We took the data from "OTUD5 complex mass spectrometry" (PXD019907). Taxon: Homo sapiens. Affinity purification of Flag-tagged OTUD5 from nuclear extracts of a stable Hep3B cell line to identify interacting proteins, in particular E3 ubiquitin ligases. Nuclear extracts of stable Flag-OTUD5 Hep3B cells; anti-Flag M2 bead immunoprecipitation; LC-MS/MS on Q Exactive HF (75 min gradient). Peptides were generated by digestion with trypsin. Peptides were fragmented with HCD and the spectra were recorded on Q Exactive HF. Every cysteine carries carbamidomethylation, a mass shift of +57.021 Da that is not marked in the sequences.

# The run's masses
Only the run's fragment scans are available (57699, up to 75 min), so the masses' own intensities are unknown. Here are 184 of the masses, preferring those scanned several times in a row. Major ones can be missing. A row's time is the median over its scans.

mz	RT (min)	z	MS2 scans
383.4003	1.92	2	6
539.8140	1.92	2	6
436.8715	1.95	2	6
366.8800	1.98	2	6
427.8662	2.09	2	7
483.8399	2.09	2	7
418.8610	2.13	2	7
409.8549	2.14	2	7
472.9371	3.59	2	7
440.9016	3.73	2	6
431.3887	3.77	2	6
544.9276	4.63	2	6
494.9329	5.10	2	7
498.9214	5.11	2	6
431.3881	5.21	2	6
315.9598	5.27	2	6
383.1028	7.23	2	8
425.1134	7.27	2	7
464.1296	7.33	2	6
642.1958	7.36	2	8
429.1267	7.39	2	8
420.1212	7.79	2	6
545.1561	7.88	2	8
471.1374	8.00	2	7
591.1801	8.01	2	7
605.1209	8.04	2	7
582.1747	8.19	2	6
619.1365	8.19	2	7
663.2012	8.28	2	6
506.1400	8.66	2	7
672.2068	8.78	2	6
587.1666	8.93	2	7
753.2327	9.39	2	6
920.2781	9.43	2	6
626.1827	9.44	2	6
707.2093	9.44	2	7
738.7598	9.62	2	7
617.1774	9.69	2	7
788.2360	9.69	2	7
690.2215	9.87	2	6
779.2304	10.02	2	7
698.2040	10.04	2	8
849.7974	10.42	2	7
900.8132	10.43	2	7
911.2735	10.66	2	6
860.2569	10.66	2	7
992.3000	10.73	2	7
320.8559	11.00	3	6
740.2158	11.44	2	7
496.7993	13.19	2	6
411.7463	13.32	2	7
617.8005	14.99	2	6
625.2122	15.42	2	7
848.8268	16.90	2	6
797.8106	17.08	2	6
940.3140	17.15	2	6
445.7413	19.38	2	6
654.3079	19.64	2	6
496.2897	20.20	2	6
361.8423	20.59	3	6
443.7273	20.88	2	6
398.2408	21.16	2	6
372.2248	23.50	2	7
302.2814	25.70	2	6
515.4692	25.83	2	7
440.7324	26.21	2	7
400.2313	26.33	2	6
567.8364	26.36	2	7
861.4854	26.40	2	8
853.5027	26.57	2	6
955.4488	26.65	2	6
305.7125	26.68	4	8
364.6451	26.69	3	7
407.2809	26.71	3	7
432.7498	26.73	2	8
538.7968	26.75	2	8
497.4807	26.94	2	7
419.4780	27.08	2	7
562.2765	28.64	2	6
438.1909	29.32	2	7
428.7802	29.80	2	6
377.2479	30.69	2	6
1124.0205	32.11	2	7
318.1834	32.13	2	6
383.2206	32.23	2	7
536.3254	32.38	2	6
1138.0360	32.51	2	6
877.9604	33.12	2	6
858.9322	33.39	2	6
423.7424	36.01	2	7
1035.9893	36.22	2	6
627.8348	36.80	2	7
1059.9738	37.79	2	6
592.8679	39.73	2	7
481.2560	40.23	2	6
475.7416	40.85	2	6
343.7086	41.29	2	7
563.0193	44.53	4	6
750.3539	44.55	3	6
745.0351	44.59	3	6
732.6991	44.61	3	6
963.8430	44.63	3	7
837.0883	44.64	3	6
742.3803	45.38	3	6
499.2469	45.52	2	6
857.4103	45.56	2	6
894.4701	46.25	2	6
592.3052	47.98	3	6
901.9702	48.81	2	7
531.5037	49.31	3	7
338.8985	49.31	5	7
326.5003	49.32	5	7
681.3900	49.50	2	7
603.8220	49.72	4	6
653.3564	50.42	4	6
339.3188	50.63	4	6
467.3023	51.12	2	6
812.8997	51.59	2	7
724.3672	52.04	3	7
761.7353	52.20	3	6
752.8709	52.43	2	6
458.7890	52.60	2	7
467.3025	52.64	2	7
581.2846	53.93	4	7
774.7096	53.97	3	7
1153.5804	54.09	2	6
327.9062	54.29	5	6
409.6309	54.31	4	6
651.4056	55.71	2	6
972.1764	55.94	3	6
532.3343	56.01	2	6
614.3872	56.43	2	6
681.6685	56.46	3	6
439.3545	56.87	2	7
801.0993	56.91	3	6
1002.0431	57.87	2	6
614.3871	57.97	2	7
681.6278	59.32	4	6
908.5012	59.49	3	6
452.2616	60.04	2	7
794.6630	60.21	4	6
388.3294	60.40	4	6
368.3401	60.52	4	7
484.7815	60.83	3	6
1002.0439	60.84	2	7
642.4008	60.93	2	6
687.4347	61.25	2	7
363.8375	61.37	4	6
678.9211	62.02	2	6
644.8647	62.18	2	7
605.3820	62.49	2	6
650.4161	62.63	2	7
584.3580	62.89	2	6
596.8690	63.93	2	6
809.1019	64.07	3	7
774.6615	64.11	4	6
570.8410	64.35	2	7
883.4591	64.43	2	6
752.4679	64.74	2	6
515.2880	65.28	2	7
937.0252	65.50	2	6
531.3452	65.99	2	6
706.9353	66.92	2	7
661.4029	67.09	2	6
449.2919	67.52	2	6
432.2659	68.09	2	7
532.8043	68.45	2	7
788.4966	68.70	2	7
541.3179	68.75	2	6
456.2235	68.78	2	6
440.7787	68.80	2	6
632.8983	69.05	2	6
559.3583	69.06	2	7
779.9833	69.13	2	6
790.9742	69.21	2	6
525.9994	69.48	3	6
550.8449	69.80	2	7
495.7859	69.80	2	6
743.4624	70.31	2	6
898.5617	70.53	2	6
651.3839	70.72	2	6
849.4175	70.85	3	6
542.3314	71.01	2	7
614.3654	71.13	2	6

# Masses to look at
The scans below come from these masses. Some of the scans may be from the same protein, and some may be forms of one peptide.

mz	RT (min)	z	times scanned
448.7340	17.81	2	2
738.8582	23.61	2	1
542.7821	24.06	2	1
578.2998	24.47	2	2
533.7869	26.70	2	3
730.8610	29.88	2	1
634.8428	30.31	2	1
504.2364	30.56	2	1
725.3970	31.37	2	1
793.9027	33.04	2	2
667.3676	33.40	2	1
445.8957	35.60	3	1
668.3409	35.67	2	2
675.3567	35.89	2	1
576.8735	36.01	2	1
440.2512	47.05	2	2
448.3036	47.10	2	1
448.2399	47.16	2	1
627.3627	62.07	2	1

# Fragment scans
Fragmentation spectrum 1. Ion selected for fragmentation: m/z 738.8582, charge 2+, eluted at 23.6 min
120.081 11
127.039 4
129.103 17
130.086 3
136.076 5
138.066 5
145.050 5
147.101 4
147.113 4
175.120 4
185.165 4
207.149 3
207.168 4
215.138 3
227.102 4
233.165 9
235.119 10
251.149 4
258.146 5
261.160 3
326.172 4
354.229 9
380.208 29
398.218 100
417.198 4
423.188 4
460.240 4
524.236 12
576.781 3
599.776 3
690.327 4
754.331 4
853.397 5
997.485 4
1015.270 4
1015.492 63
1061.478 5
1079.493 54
Putative peptide: FLHPEVTETM(ox)EK (prob. 0.99)
Peak assignments:
120.081 11 imm F
127.039 4 ?
129.103 17 y1-H2O
130.086 3 y1-NH3
136.076 5 ?
138.066 5 ?
145.050 5 ?
147.101 4 ?
147.113 4 y1
175.120 4 ?
185.165 4 ?
207.149 3 ?
207.168 4 ?
215.138 3 ?
227.102 4 int(PE)
233.165 9 a2
235.119 10 int(HP)
251.149 4 int(LH)
258.146 5 y2-H2O
261.160 3 b2
326.172 4 int(PEV)
354.229 9 ?
380.208 29 b3-H2O
398.218 100 b3
417.198 4 ?
423.188 4 y3
460.240 4 y4-CH4SO
524.236 12 y4
576.781 3 ?
599.776 3 y10-H2O++
690.327 4 y6-CH4SO
754.331 4 y6
853.397 5 y7
997.485 4 ?
1015.270 4 ?
1015.492 63 y9-CH4SO
1061.478 5 y9-H2O
1079.493 54 y9

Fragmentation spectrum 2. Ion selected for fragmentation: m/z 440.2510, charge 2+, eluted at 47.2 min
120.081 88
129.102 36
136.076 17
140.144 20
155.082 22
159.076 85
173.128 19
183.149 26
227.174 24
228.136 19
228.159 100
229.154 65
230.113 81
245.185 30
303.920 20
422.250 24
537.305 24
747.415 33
Putative peptide: TGALPGPGPL (prob. 0.80); or anything else (prob. 0.20)
Peak assignments:
120.081 88 ?
129.102 36 ?
136.076 17 ?
140.144 20 ?
155.082 22 ?
159.076 85 b2
173.128 19 ?
183.149 26 ?
227.174 24 ?
228.136 19 ?
228.159 100 ?
229.154 65 y2
230.113 81 b3
245.185 30 ?
303.920 20 ?
422.250 24 ?
537.305 24 y6
747.415 33 ?

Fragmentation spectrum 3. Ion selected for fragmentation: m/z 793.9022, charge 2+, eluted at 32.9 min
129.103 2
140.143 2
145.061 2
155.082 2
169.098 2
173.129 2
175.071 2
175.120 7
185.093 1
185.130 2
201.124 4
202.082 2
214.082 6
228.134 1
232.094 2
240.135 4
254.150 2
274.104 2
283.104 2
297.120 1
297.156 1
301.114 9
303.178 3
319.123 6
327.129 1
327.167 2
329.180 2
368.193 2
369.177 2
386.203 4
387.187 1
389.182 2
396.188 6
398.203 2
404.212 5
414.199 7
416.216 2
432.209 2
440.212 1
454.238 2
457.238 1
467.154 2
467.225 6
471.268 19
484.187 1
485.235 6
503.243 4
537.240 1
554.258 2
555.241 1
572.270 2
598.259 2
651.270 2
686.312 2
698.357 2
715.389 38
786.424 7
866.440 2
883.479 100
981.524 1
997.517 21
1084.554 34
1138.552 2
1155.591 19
Putative peptide: SSGSLASNPAPFPAGAR (prob. 0.99)
Peak assignments:
129.103 2 ?
140.143 2 ?
145.061 2 int(SG)
155.082 2 ?
169.098 2 int(PA)
173.129 2 int(SL-CO)
175.071 2 b2
175.120 7 y1
185.093 1 ?
185.130 2 int(LA)
201.124 4 int(SL)
202.082 2 int(SN)
214.082 6 b3-H2O
228.134 1 ?
232.094 2 b3
240.135 4 ?
254.150 2 ?
274.104 2 ?
283.104 2 ?
297.120 1 ?
297.156 1 int(PAGA)
301.114 9 b4-H2O
303.178 3 y3
319.123 6 b4
327.129 1 ?
327.167 2 ?
329.180 2 int(GSLA)
368.193 2 ?
369.177 2 ?
386.203 4 int(LASN)
387.187 1 ?
389.182 2 ?
396.188 6 ?
398.203 2 ?
404.212 5 a5
414.199 7 b5-H2O
416.216 2 ?
432.209 2 b5
440.212 1 ?
454.238 2 y5-NH3
457.238 1 ?
467.154 2 ?
467.225 6 ?
471.268 19 y5
484.187 1 ?
485.235 6 b6-H2O
503.243 4 b6
537.240 1 ?
554.258 2 ?
555.241 1 ?
572.270 2 b7-H2O
598.259 2 ?
651.270 2 ?
686.312 2 b8-H2O
698.357 2 y7-NH3
715.389 38 y7
786.424 7 y8
866.440 2 ?
883.479 100 y9
981.524 1 ?
997.517 21 y10
1084.554 34 y11
1138.552 2 y12-NH3
1155.591 19 y12

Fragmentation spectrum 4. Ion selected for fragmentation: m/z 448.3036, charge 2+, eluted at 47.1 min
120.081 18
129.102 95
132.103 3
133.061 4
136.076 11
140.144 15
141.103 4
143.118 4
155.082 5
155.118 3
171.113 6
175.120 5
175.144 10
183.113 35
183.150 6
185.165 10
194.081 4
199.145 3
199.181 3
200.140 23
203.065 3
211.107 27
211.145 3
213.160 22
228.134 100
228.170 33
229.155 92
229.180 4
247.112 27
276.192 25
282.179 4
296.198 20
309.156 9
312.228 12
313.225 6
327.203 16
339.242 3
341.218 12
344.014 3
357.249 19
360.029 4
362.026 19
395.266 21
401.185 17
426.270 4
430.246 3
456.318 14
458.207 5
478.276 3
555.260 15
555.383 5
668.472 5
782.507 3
Putative peptide: LNLVVKPL (prob. 0.99)
Peak assignments:
120.081 18 ?
129.102 95 ?
132.103 3 y1
133.061 4 ?
136.076 11 ?
140.144 15 ?
141.103 4 ?
143.118 4 ?
155.082 5 ?
155.118 3 ?
171.113 6 ?
175.120 5 ?
175.144 10 ?
183.113 35 ?
183.150 6 ?
185.165 10 ?
194.081 4 ?
199.145 3 ?
199.181 3 ?
200.140 23 a2
203.065 3 ?
211.107 27 b2-NH3
211.145 3 y2-H2O
213.160 22 ?
228.134 100 b2
228.170 33 ?
229.155 92 y2
229.180 4 ?
247.112 27 ?
276.192 25 ?
282.179 4 ?
296.198 20 ?
309.156 9 ?
312.228 12 int(LVV)
313.225 6 a3
327.203 16 int(NLV)
339.242 3 y3-H2O
341.218 12 b3
344.014 3 ?
357.249 19 y3
360.029 4 ?
362.026 19 ?
395.266 21 ?
401.185 17 ?
426.270 4 int(NLVV)
430.246 3 ?
456.318 14 y4
458.207 5 ?
478.276 3 ?
555.260 15 ?
555.383 5 y5
668.472 5 y6
782.507 3 y7

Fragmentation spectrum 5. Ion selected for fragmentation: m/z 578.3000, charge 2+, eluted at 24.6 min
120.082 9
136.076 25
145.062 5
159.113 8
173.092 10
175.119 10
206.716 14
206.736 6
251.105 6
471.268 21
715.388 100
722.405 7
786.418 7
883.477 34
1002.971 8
Against scan 3, this peptide measures about 431.20 Da lighter. Recurring here: scan 3's y1, y5, y7, y8 and y9.
Putative peptide: ASNPAPFPAGAR (prob. 0.90)
Peak assignments:
120.082 9 imm F
136.076 25 ?
145.062 5 ?
159.113 8 ?
173.092 10 ?
175.119 10 y1
206.716 14 ?
206.736 6 ?
251.105 6 ?
471.268 21 y5
715.388 100 y7
722.405 7 ?
786.418 7 y8
883.477 34 y9
1002.971 8 ?

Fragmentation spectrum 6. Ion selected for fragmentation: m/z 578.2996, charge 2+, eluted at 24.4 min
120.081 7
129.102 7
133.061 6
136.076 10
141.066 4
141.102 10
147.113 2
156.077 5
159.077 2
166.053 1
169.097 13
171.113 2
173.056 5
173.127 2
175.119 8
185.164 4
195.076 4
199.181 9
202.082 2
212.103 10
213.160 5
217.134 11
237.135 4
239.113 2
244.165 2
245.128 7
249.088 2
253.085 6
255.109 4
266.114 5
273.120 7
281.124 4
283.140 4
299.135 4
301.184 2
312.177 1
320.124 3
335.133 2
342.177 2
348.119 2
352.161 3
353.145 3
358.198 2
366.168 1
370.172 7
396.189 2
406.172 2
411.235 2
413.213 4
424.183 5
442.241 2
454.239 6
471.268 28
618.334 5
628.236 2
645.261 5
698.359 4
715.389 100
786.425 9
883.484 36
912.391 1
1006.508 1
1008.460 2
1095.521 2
Same precursor as scan 5 and at about the same time. Shared peaks include scan 5's y1, y5, y7, y8 and y9.
Putative peptide: ASNPAPFPAGAR (prob. 0.99)
Peak assignments:
120.081 7 imm F
129.102 7 ?
133.061 6 ?
136.076 10 ?
141.066 4 b2-H2O
141.102 10 int(PA-CO)
147.113 2 ?
156.077 5 ?
159.077 2 b2
166.053 1 ?
169.097 13 int(PA)
171.113 2 ?
173.056 5 ?
173.127 2 ?
175.119 8 y1
185.164 4 ?
195.076 4 ?
199.181 9 ?
202.082 2 int(SN)
212.103 10 int(NP)
213.160 5 ?
217.134 11 ?
237.135 4 ?
239.113 2 ?
244.165 2 ?
245.128 7 a3
249.088 2 ?
253.085 6 ?
255.109 4 b3-H2O
266.114 5 ?
273.120 7 b3
281.124 4 int(SNP-H2O)
283.140 4 int(NPA)
299.135 4 int(SNP)
301.184 2 ?
312.177 1 ?
320.124 3 ?
335.133 2 ?
342.177 2 a4
348.119 2 ?
352.161 3 b4-H2O
353.145 3 b4-NH3
358.198 2 y7++
366.168 1 ?
370.172 7 b4
396.189 2 ?
406.172 2 ?
411.235 2 ?
413.213 4 ?
424.183 5 b5-NH3
442.241 2 y9++
454.239 6 y5-NH3
471.268 28 y5
618.334 5 y6
628.236 2 ?
645.261 5 ?
698.359 4 y7-NH3
715.389 100 y7
786.425 9 y8
883.484 36 y9
912.391 1 ?
1006.508 1 ?
1008.460 2 ?
1095.521 2 ?

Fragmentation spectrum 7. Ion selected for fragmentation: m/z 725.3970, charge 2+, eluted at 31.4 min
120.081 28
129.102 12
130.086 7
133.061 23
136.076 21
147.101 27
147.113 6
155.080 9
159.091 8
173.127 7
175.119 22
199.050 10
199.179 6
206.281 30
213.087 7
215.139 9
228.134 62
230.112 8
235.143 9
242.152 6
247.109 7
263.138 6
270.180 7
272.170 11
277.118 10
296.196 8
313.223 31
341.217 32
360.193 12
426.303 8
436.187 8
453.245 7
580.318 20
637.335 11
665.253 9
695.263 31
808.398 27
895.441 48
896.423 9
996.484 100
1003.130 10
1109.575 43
Putative peptide: AGVLLTSGNGPPNPR (prob. 0.99)
Peak assignments:
120.081 28 ?
129.102 12 ?
130.086 7 ?
133.061 23 ?
136.076 21 ?
147.101 27 ?
147.113 6 ?
155.080 9 int(GP)
159.091 8 ?
173.127 7 ?
175.119 22 y1
199.050 10 ?
199.179 6 ?
206.281 30 ?
213.087 7 ?
215.139 9 int(LT)
228.134 62 b3
230.112 8 ?
235.143 9 ?
242.152 6 ?
247.109 7 ?
263.138 6 ?
270.180 7 int(GVL)
272.170 11 y2
277.118 10 ?
296.196 8 ?
313.223 31 a4
341.217 32 b4
360.193 12 ?
426.303 8 ?
436.187 8 ?
453.245 7 ?
580.318 20 y5
637.335 11 y6
665.253 9 ?
695.263 31 ?
808.398 27 y8
895.441 48 y9
896.423 9 ?
996.484 100 y10
1003.130 10 ?
1109.575 43 y11

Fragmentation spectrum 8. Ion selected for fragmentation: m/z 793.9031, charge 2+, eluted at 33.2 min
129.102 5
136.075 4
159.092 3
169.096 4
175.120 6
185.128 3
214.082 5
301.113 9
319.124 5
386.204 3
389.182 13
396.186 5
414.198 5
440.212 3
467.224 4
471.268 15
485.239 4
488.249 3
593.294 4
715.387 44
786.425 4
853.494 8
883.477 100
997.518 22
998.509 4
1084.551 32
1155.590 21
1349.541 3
The same precursor as scan 3 and at about the same time. Shared peaks include scan 3's y1, y5, y7, y8, y9, y10, y11 and y12.
Putative peptide: SSGSLASNPAPFPAGAR (prob. 0.99)
Peak assignments:
129.102 5 ?
136.075 4 ?
159.092 3 ?
169.096 4 int(PA)
175.120 6 y1
185.128 3 int(LA)
214.082 5 b3-H2O
301.113 9 b4-H2O
319.124 5 b4
386.204 3 int(LASN)
389.182 13 ?
396.186 5 ?
414.198 5 b5-H2O
440.212 3 ?
467.224 4 ?
471.268 15 y5
485.239 4 b6-H2O
488.249 3 ?
593.294 4 ?
715.387 44 y7
786.425 4 y8
853.494 8 ?
883.477 100 y9
997.518 22 y10
998.509 4 ?
1084.551 32 y11
1155.590 21 y12
1349.541 3 ?

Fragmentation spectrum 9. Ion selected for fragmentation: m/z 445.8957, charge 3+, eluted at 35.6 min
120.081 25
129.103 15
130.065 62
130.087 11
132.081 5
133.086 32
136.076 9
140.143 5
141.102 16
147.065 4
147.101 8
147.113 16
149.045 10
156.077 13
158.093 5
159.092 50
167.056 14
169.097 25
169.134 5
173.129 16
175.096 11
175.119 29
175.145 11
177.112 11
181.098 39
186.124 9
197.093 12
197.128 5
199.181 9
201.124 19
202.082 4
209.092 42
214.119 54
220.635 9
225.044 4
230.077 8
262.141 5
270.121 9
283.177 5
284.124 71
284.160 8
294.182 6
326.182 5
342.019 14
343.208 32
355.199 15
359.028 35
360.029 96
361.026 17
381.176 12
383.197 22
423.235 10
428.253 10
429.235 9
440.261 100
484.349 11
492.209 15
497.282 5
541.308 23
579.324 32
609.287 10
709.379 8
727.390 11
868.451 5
Putative peptide: EPPADVWTPPAR (prob. 0.90)
Peak assignments:
120.081 25 ?
129.103 15 ?
130.065 62 ?
130.087 11 ?
132.081 5 ?
133.086 32 ?
136.076 9 ?
140.143 5 ?
141.102 16 ?
147.065 4 ?
147.101 8 ?
147.113 16 ?
149.045 10 ?
156.077 13 ?
158.093 5 y1-NH3
159.092 50 imm W
167.056 14 ?
169.097 25 ?
169.134 5 ?
173.129 16 ?
175.096 11 ?
175.119 29 y1
175.145 11 ?
177.112 11 ?
181.098 39 ?
186.124 9 ?
197.093 12 ?
197.128 5 ?
199.181 9 ?
201.124 19 ?
202.082 4 ?
209.092 42 b2-H2O
214.119 54 ?
220.635 9 y4++
225.044 4 ?
230.077 8 ?
262.141 5 ?
270.121 9 ?
283.177 5 ?
284.124 71 int(PAD)
284.160 8 ?
294.182 6 ?
326.182 5 y3-NH3
342.019 14 ?
343.208 32 y3
355.199 15 ?
359.028 35 ?
360.029 96 ?
361.026 17 ?
381.176 12 int(PPAD)
383.197 22 ?
423.235 10 y4-NH3
428.253 10 ?
429.235 9 ?
440.261 100 y4
484.349 11 ?
492.209 15 b5-H2O
497.282 5 ?
541.308 23 y5
579.324 32 ?
609.287 10 b6
709.379 8 y6-H2O
727.390 11 y6
868.451 5 ?

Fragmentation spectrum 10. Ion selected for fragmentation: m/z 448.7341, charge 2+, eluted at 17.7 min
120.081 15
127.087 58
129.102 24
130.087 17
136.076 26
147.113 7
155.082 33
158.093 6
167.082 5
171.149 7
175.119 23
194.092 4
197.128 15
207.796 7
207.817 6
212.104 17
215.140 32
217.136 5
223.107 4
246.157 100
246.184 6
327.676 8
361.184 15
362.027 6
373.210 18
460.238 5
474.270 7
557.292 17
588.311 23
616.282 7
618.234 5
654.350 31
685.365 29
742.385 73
Putative peptide: GPGPNLDAR (prob. 0.99)
Peak assignments:
120.081 15 ?
127.087 58 a2
129.102 24 ?
130.087 17 ?
136.076 26 ?
147.113 7 ?
155.082 33 b2
158.093 6 y1-NH3
167.082 5 ?
171.149 7 ?
175.119 23 y1
194.092 4 b3-H2O
197.128 15 ?
207.796 7 ?
207.817 6 ?
212.104 17 b3
215.140 32 ?
217.136 5 ?
223.107 4 ?
246.157 100 y2
246.184 6 ?
327.676 8 ?
361.184 15 y3
362.027 6 ?
373.210 18 ?
460.238 5 ?
474.270 7 y4
557.292 17 ?
588.311 23 y5
616.282 7 ?
618.234 5 ?
654.350 31 ?
685.365 29 y6
742.385 73 y7

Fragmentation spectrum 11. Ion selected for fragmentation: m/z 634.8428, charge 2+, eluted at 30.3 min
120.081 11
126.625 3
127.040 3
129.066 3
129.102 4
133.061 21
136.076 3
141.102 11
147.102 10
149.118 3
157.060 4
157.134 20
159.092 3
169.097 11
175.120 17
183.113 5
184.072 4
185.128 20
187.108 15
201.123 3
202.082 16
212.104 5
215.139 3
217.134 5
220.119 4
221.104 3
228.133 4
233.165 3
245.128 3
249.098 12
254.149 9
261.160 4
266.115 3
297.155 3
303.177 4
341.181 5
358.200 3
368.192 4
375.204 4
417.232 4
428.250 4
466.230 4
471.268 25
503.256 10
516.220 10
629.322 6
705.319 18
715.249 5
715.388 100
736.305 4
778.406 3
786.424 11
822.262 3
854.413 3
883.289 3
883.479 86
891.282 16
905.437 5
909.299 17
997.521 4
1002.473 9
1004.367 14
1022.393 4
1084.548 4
Relative to scan 5, this peptide measures about 113.09 Da heavier. Shared peaks include that scan's y1, y5, y7, y8 and y9.
Putative peptide: LASNPAPFPAGAR (prob. 0.99)
Peak assignments:
120.081 11 imm F
126.625 3 ?
127.040 3 ?
129.066 3 int(AG)
129.102 4 ?
133.061 21 ?
136.076 3 ?
141.102 11 int(PA-CO)
147.102 10 ?
149.118 3 ?
157.060 4 ?
157.134 20 a2
159.092 3 ?
169.097 11 int(PA)
175.120 17 y1
183.113 5 ?
184.072 4 int(SN-H2O)
185.128 20 b2
187.108 15 ?
201.123 3 ?
202.082 16 int(SN)
212.104 5 int(NP)
215.139 3 ?
217.134 5 int(PF-CO)
220.119 4 ?
221.104 3 ?
228.133 4 ?
233.165 3 ?
245.128 3 int(PF)
249.098 12 ?
254.149 9 b3-H2O
261.160 4 ?
266.115 3 ?
297.155 3 int(PAGA)
303.177 4 y3
341.181 5 ?
358.200 3 y7++
368.192 4 b4-H2O
375.204 4 ?
417.232 4 ?
428.250 4 ?
466.230 4 b5-NH3
471.268 25 y5
503.256 10 ?
516.220 10 ?
629.322 6 ?
705.319 18 ?
715.249 5 ?
715.388 100 y7
736.305 4 ?
778.406 3 ?
786.424 11 y8
822.262 3 ?
854.413 3 ?
883.289 3 ?
883.479 86 y9
891.282 16 ?
905.437 5 ?
909.299 17 ?
997.521 4 y10
1002.473 9 ?
1004.367 14 ?
1022.393 4 ?
1084.548 4 y11

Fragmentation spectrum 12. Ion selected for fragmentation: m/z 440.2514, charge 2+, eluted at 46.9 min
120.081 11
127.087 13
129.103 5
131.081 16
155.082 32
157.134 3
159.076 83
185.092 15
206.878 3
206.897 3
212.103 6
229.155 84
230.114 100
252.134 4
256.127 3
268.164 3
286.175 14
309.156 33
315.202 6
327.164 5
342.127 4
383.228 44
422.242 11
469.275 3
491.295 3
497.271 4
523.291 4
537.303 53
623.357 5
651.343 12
Putative peptide: TGALPGPGPL (prob. 0.99)
Peak assignments:
120.081 11 ?
127.087 13 int(PG-CO)
129.103 5 ?
131.081 16 a2
155.082 32 int(PG)
157.134 3 ?
159.076 83 b2
185.092 15 ?
206.878 3 ?
206.897 3 ?
212.103 6 b3-H2O
229.155 84 y2
230.114 100 b3
252.134 4 int(PGP)
256.127 3 ?
268.164 3 y3-H2O
286.175 14 y3
309.156 33 int(PGPG)
315.202 6 ?
327.164 5 ?
342.127 4 ?
383.228 44 y4
422.242 11 b5-H2O
469.275 3 a6
491.295 3 ?
497.271 4 b6
523.291 4 ?
537.303 53 y6
623.357 5 ?
651.343 12 b8

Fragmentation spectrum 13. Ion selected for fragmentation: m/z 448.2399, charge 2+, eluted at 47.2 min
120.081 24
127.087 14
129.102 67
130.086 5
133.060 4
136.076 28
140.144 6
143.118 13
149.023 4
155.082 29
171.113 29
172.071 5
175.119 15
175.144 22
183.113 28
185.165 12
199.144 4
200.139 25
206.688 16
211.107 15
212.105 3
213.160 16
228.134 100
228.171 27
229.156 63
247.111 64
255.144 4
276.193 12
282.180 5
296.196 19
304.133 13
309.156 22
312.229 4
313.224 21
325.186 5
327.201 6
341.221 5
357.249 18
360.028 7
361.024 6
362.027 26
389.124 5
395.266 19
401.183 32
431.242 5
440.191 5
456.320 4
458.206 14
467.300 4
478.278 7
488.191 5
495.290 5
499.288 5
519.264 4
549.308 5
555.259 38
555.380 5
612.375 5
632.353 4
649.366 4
Putative peptide: LGGLPGPGPM (prob. 0.99)
Peak assignments:
120.081 24 ?
127.087 14 ?
129.102 67 ?
130.086 5 ?
133.060 4 ?
136.076 28 ?
140.144 6 ?
143.118 13 a2
149.023 4 ?
155.082 29 ?
171.113 29 b2
172.071 5 ?
175.119 15 ?
175.144 22 ?
183.113 28 ?
185.165 12 ?
199.144 4 ?
200.139 25 a3
206.688 16 ?
211.107 15 ?
212.105 3 ?
213.160 16 ?
228.134 100 b3
228.171 27 ?
229.156 63 ?
247.111 64 y2
255.144 4 ?
276.193 12 ?
282.180 5 ?
296.196 19 ?
304.133 13 y3
309.156 22 int(PGPG)
312.229 4 ?
313.224 21 a4
325.186 5 int(GGLP)
327.201 6 ?
341.221 5 b4
357.249 18 ?
360.028 7 ?
361.024 6 ?
362.027 26 ?
389.124 5 ?
395.266 19 ?
401.183 32 y4
431.242 5 ?
440.191 5 ?
456.320 4 ?
458.206 14 y5
467.300 4 a6
478.278 7 ?
488.191 5 ?
495.290 5 b6
499.288 5 ?
519.264 4 ?
549.308 5 ?
555.259 38 y6
555.380 5 ?
612.375 5 ?
632.353 4 ?
649.366 4 b8

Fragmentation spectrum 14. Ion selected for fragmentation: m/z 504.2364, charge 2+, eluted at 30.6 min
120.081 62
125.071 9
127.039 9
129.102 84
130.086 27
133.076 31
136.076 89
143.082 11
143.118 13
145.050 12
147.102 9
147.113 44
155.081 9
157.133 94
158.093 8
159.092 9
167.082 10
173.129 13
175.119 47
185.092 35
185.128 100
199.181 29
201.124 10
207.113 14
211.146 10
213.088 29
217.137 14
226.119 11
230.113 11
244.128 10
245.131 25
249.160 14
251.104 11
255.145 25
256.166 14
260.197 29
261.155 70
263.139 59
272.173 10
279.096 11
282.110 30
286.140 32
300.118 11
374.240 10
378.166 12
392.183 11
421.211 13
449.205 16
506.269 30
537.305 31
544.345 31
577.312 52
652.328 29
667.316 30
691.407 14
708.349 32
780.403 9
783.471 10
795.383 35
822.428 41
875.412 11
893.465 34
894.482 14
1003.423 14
Putative peptide: DPSMASFPR (prob. 0.99)
Peak assignments:
120.081 62 imm F
125.071 9 ?
127.039 9 ?
129.102 84 ?
130.086 27 ?
133.076 31 ?
136.076 89 ?
143.082 11 ?
143.118 13 ?
145.050 12 ?
147.102 9 ?
147.113 44 ?
155.081 9 ?
157.133 94 ?
158.093 8 y1-NH3
159.092 9 ?
167.082 10 ?
173.129 13 ?
175.119 47 y1
185.092 35 a2
185.128 100 ?
199.181 29 ?
201.124 10 ?
207.113 14 ?
211.146 10 ?
213.088 29 b2
217.137 14 ?
226.119 11 ?
230.113 11 ?
244.128 10 ?
245.131 25 y4-NH3++
249.160 14 ?
251.104 11 ?
255.145 25 y2-NH3
256.166 14 ?
260.197 29 ?
261.155 70 ?
263.139 59 ?
272.173 10 y2
279.096 11 ?
282.110 30 b3-H2O
286.140 32 ?
300.118 11 b3
374.240 10 ?
378.166 12 ?
392.183 11 ?
421.211 13 ?
449.205 16 ?
506.269 30 y4
537.305 31 ?
544.345 31 ?
577.312 52 y5
652.328 29 ?
667.316 30 ?
691.407 14 ?
708.349 32 y6
780.403 9 ?
783.471 10 ?
795.383 35 y7
822.428 41 ?
875.412 11 y8-NH3
893.465 34 ?
894.482 14 ?
1003.423 14 ?

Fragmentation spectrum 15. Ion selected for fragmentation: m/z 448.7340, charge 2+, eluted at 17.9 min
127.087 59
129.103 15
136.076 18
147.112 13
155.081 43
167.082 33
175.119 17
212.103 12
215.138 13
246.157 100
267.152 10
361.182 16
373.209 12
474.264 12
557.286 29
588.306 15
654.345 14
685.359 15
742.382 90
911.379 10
The same precursor as scan 10 and at about the same time. Shared peaks include that scan's b3, y1, y2, y3, y4, y5, y6 and y7.
Putative peptide: GPGPNLDAR (prob. 0.99)
Peak assignments:
127.087 59 a2
129.103 15 ?
136.076 18 ?
147.112 13 ?
155.081 43 b2
167.082 33 ?
175.119 17 y1
212.103 12 b3
215.138 13 ?
246.157 100 y2
267.152 10 ?
361.182 16 y3
373.209 12 ?
474.264 12 y4
557.286 29 ?
588.306 15 y5
654.345 14 ?
685.359 15 y6
742.382 90 y7
911.379 10 ?

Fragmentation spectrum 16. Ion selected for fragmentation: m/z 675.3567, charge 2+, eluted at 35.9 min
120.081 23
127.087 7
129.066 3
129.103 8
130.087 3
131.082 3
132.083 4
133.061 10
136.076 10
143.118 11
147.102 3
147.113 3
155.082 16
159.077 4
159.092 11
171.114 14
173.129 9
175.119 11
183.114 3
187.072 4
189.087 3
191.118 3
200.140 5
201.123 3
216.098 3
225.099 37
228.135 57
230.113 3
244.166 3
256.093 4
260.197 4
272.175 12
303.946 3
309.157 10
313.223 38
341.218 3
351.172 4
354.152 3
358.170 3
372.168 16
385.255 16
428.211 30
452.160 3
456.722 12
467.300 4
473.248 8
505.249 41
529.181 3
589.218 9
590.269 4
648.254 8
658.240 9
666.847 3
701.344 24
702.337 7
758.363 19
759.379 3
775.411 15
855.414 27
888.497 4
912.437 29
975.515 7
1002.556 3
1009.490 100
Relative to scan 13, the neutral mass is about 454.23 Da heavier. Recurring here: that scan's b2, b3 and b4. Moved by the same mass: scan 13's y2 to 701.344 (y6 here), y3 to 758.363 (y7 here), y4 to 855.414 (y8 here), y5 to 912.437 (y9 here), y6 to 1009.490 (y10 here).
Putative peptide: LGGLPGPGPMSNPR (prob. 0.99)
Peak assignments:
120.081 23 ?
127.087 7 int(PG-CO)
129.066 3 ?
129.103 8 ?
130.087 3 ?
131.082 3 ?
132.083 4 ?
133.061 10 ?
136.076 10 ?
143.118 11 a2
147.102 3 ?
147.113 3 ?
155.082 16 int(PG)
159.077 4 ?
159.092 11 ?
171.114 14 b2
173.129 9 ?
175.119 11 y1
183.114 3 ?
187.072 4 ?
189.087 3 ?
191.118 3 ?
200.140 5 a3
201.123 3 ?
216.098 3 ?
225.099 37 ?
228.135 57 b3
230.113 3 ?
244.166 3 ?
256.093 4 ?
260.197 4 ?
272.175 12 y2
303.946 3 ?
309.157 10 int(PGPG)
313.223 38 a4
341.218 3 b4
351.172 4 ?
354.152 3 ?
358.170 3 ?
372.168 16 ?
385.255 16 ?
428.211 30 y8++
452.160 3 ?
456.722 12 y9++
467.300 4 ?
473.248 8 y4
505.249 41 y10++
529.181 3 ?
589.218 9 ?
590.269 4 ?
648.254 8 ?
658.240 9 ?
666.847 3 precursor-NH3++
701.344 24 y6
702.337 7 ?
758.363 19 y7
759.379 3 ?
775.411 15 ?
855.414 27 y8
888.497 4 ?
912.437 29 y9
975.515 7 ?
1002.556 3 ?
1009.490 100 y10

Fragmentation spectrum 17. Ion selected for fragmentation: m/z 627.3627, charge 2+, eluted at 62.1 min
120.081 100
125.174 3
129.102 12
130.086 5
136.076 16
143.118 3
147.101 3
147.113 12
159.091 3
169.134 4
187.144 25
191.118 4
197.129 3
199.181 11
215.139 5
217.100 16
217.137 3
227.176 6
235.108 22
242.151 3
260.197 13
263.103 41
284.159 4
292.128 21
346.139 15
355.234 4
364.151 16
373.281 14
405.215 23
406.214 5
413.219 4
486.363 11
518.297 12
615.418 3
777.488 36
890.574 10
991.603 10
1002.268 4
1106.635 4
Putative peptide: FDTIYQILLK (prob. 0.99)
Peak assignments:
120.081 100 imm F
125.174 3 ?
129.102 12 y1-H2O
130.086 5 y1-NH3
136.076 16 imm Y
143.118 3 ?
147.101 3 ?
147.113 12 y1
159.091 3 ?
169.134 4 ?
187.144 25 int(TI-CO)
191.118 4 ?
197.129 3 int(TI-H2O)
199.181 11 int(IL-CO)
215.139 5 int(TI)
217.100 16 ?
217.137 3 ?
227.176 6 int(IL)
235.108 22 a2
242.151 3 int(QI)
260.197 13 y2
263.103 41 b2
284.159 4 ?
292.128 21 int(YQ)
346.139 15 b3-H2O
355.234 4 int(QIL)
364.151 16 b3
373.281 14 y3
405.215 23 int(IYQ)
406.214 5 ?
413.219 4 ?
486.363 11 y4
518.297 12 int(IYQI)
615.418 3 ?
777.488 36 y6
890.574 10 y7
991.603 10 ?
1002.268 4 ?
1106.635 4 y9

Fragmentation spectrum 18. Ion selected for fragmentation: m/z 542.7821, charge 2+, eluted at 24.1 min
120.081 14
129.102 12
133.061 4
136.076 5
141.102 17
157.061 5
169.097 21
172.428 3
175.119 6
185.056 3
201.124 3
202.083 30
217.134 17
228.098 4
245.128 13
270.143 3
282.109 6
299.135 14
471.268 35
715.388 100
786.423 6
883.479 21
Compared with scan 6, this peptide measures about 71.04 Da lighter. Shared peaks include that scan's y1, y5, y7, y8 and y9. Shifted by that mass: that scan's b3 to 202.083 (b2 here), b4 to 299.135 (b3 here).
Putative peptide: SNPAPFPAGAR (prob. 0.99)
Peak assignments:
120.081 14 imm F
129.102 12 ?
133.061 4 ?
136.076 5 ?
141.102 17 int(PA-CO)
157.061 5 ?
169.097 21 int(PA)
172.428 3 ?
175.119 6 y1
185.056 3 b2-NH3
201.124 3 ?
202.083 30 b2
217.134 17 int(PF-CO)
228.098 4 ?
245.128 13 int(PF)
270.143 3 ?
282.109 6 b3-NH3
299.135 14 b3
471.268 35 y5
715.388 100 y7
786.423 6 y8
883.479 21 y9

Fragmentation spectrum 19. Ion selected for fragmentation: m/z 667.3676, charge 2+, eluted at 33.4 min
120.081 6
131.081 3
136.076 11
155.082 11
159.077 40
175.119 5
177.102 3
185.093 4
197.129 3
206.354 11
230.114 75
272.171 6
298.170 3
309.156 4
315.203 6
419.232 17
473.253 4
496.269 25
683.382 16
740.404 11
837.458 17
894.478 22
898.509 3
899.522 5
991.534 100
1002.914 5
Compared with scan 12, this peptide measures about 454.23 Da heavier. Recurring here: scan 12's b2 and b3. Moved by the same mass: scan 12's y2 to 683.382 (y6 here), y3 to 740.404 (y7 here), y4 to 837.458 (y8 here), y6 to 991.534 (y10 here).
Putative peptide: TGALPGPGPLSNPR (prob. 0.99)
Peak assignments:
120.081 6 ?
131.081 3 a2
136.076 11 ?
155.082 11 int(PG)
159.077 40 b2
175.119 5 y1
177.102 3 ?
185.093 4 ?
197.129 3 ?
206.354 11 ?
230.114 75 b3
272.171 6 y2
298.170 3 ?
309.156 4 int(PGPG)
315.203 6 ?
419.232 17 y8++
473.253 4 ?
496.269 25 y10++
683.382 16 y6
740.404 11 y7
837.458 17 y8
894.478 22 y9
898.509 3 ?
899.522 5 ?
991.534 100 y10
1002.914 5 ?

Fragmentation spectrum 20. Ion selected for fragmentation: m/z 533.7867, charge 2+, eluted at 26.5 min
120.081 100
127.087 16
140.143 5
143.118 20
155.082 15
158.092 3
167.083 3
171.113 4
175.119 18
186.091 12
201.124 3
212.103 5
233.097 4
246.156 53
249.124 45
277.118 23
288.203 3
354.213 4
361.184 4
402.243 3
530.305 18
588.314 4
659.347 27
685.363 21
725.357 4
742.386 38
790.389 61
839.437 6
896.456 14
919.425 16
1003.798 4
Compared with scan 10, this peptide measures about 170.11 Da heavier. The peaks in common include scan 10's y1, y2, y3, y5, y6 and y7.
Putative peptide: GLGPGPNLDAR (prob. 0.99)
Peak assignments:
120.081 100 ?
127.087 16 ?
140.143 5 ?
143.118 20 a2
155.082 15 ?
158.092 3 y1-NH3
167.083 3 ?
171.113 4 b2
175.119 18 y1
186.091 12 ?
201.124 3 ?
212.103 5 int(GPG)
233.097 4 ?
246.156 53 y2
249.124 45 ?
277.118 23 ?
288.203 3 ?
354.213 4 ?
361.184 4 y3
402.243 3 ?
530.305 18 ?
588.314 4 y5
659.347 27 ?
685.363 21 y6
725.357 4 y7-NH3
742.386 38 y7
790.389 61 ?
839.437 6 y8
896.456 14 y9
919.425 16 ?
1003.798 4 ?

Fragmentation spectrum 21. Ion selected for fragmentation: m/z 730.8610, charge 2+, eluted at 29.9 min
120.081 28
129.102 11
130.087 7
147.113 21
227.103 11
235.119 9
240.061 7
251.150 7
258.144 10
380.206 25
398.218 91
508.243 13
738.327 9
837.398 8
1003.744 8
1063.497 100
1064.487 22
Compared with scan 1, this peptide measures about 15.99 Da lighter. The peaks in common include scan 1's b3 and y1. Moved by the same mass: that scan's y4 to 508.243, y6 to 738.327, y7 to 837.398, y9 to 1063.497.
Putative peptide: FLHPEVTETMEK (prob. 0.90)
Peak assignments:
120.081 28 imm F
129.102 11 y1-H2O
130.087 7 y1-NH3
147.113 21 y1
227.103 11 int(PE)
235.119 9 int(HP)
240.061 7 ?
251.150 7 int(LH)
258.144 10 y2-H2O
380.206 25 b3-H2O
398.218 91 b3
508.243 13 y4
738.327 9 y6
837.398 8 y7
1003.744 8 ?
1063.497 100 y9
1064.487 22 ?

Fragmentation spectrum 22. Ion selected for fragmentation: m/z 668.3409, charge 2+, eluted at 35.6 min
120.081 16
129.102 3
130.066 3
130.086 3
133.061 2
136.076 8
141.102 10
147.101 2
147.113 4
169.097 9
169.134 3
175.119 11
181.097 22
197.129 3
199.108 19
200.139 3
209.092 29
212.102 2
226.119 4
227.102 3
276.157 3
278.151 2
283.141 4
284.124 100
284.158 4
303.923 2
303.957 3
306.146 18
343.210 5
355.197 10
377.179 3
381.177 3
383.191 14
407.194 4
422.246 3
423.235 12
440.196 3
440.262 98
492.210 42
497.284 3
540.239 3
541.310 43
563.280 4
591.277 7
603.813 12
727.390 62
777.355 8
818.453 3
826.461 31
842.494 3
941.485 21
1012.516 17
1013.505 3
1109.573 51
Same neutral mass as scan 9, in a different charge state and at about the same time. Shared peaks include that scan's y1, y3, y4, y5 and y6.
Putative peptide: EPPADVWTPPAR (prob. 0.99)
Peak assignments:
120.081 16 ?
129.102 3 ?
130.066 3 ?
130.086 3 ?
133.061 2 ?
136.076 8 ?
141.102 10 int(PA-CO)
147.101 2 ?
147.113 4 ?
169.097 9 int(PA)
169.134 3 ?
175.119 11 y1
181.097 22 ?
197.129 3 ?
199.108 19 a2
200.139 3 ?
209.092 29 b2-H2O
212.102 2 ?
226.119 4 ?
227.102 3 b2
276.157 3 ?
278.151 2 ?
283.141 4 ?
284.124 100 int(PAD)
284.158 4 ?
303.923 2 ?
303.957 3 ?
306.146 18 b3-H2O
343.210 5 y3
355.197 10 y6-H2O++
377.179 3 b4-H2O
381.177 3 int(PPAD)
383.191 14 int(PADV)
407.194 4 ?
422.246 3 ?
423.235 12 y4-NH3
440.196 3 ?
440.262 98 y4
492.210 42 b5-H2O
497.284 3 ?
540.239 3 ?
541.310 43 y5
563.280 4 ?
591.277 7 b6-H2O
603.813 12 y11++
727.390 62 y6
777.355 8 b7-H2O
818.453 3 ?
826.461 31 y7
842.494 3 ?
941.485 21 y8
1012.516 17 y9
1013.505 3 ?
1109.573 51 y10

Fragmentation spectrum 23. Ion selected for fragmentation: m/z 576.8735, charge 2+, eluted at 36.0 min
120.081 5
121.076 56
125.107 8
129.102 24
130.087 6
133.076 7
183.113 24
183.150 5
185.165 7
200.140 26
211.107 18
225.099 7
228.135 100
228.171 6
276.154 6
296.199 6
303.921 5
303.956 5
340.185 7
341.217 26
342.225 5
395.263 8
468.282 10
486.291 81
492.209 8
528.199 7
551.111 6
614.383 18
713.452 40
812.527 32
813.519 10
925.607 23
Against scan 4, this peptide measures about 257.14 Da heavier. Shared peaks include scan 4's b2 and b3. Shifted by that mass: scan 4's y2 to 486.291 (y4 here), y3 to 614.383 (y5 here), y4 to 713.452 (y6 here), y5 to 812.527 (y7 here), y6 to 925.607 (y8 here).
Putative peptide: LNLVVKPLEK (prob. 0.99)
Peak assignments:
120.081 5 ?
121.076 56 ?
125.107 8 ?
129.102 24 y1-H2O
130.087 6 y1-NH3
133.076 7 ?
183.113 24 ?
183.150 5 ?
185.165 7 ?
200.140 26 a2
211.107 18 b2-NH3
225.099 7 ?
228.135 100 b2
228.171 6 int(VK)
276.154 6 y2
296.199 6 ?
303.921 5 ?
303.956 5 ?
340.185 7 int(PLE)
341.217 26 b3
342.225 5 ?
395.263 8 ?
468.282 10 y4-H2O
486.291 81 y4
492.209 8 ?
528.199 7 ?
551.111 6 ?
614.383 18 y5
713.452 40 y6
812.527 32 y7
813.519 10 ?
925.607 23 y8

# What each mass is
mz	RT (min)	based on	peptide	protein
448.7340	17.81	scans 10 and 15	GPGPNLDAR	DERPC
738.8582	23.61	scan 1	FLHPEVTETM(ox)EK	UBL4A
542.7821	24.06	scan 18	SNPAPFPAGAR	DERPC
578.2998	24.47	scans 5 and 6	ASNPAPFPAGAR	DERPC
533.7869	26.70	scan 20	GLGPGPNLDAR	DERPC
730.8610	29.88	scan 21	FLHPEVTETMEK	UBL4A
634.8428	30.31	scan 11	LASNPAPFPAGAR	DERPC
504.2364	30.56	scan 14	DPSMASFPR	DERPC
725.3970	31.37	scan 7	AGVLLTSGNGPPNPR	DERPC
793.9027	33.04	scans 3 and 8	SSGSLASNPAPFPAGAR	DERPC
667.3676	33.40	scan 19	TGALPGPGPLSNPR	DERPC
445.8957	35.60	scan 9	EPPADVWTPPAR	TRIM25
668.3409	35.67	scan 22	EPPADVWTPPAR	TRIM25
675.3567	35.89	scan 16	LGGLPGPGPMSNPR	DERPC
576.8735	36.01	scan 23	LNLVVKPLEK	UBL4A
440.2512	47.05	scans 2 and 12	TGALPGPGPL	DERPC
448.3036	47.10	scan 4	LNLVVKPL	UBL4A
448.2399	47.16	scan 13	LGGLPGPGPM	DERPC
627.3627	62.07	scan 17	FDTIYQILLK	TRIM25

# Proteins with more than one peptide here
- Scans 1, 4, 21 and 23: 3 peptides of Ubiquitin-like protein 4A (UBL4A, P11441). These scans cover residues 67-76 and 142-153 of its 157 residues.
- Scans 3, 5, 6, 7, 8, 10, 11, 12, 13, 14, 15, 16, 18, 19 and 20: 12 peptides of Decreased expression in renal and prostate cancer protein (DERPC, P0CG12). These scans cover residues 75-100, 133-160, 187-201 and 242-252 of its 524 residues. Scan 2 may belong here too.
- Scans 9, 17 and 22: 2 peptides of E3 ubiquitin/ISG15 ligase TRIM25 (TRIM25, Q14258). These scans cover residues 84-95 and 274-283 of its 630 residues.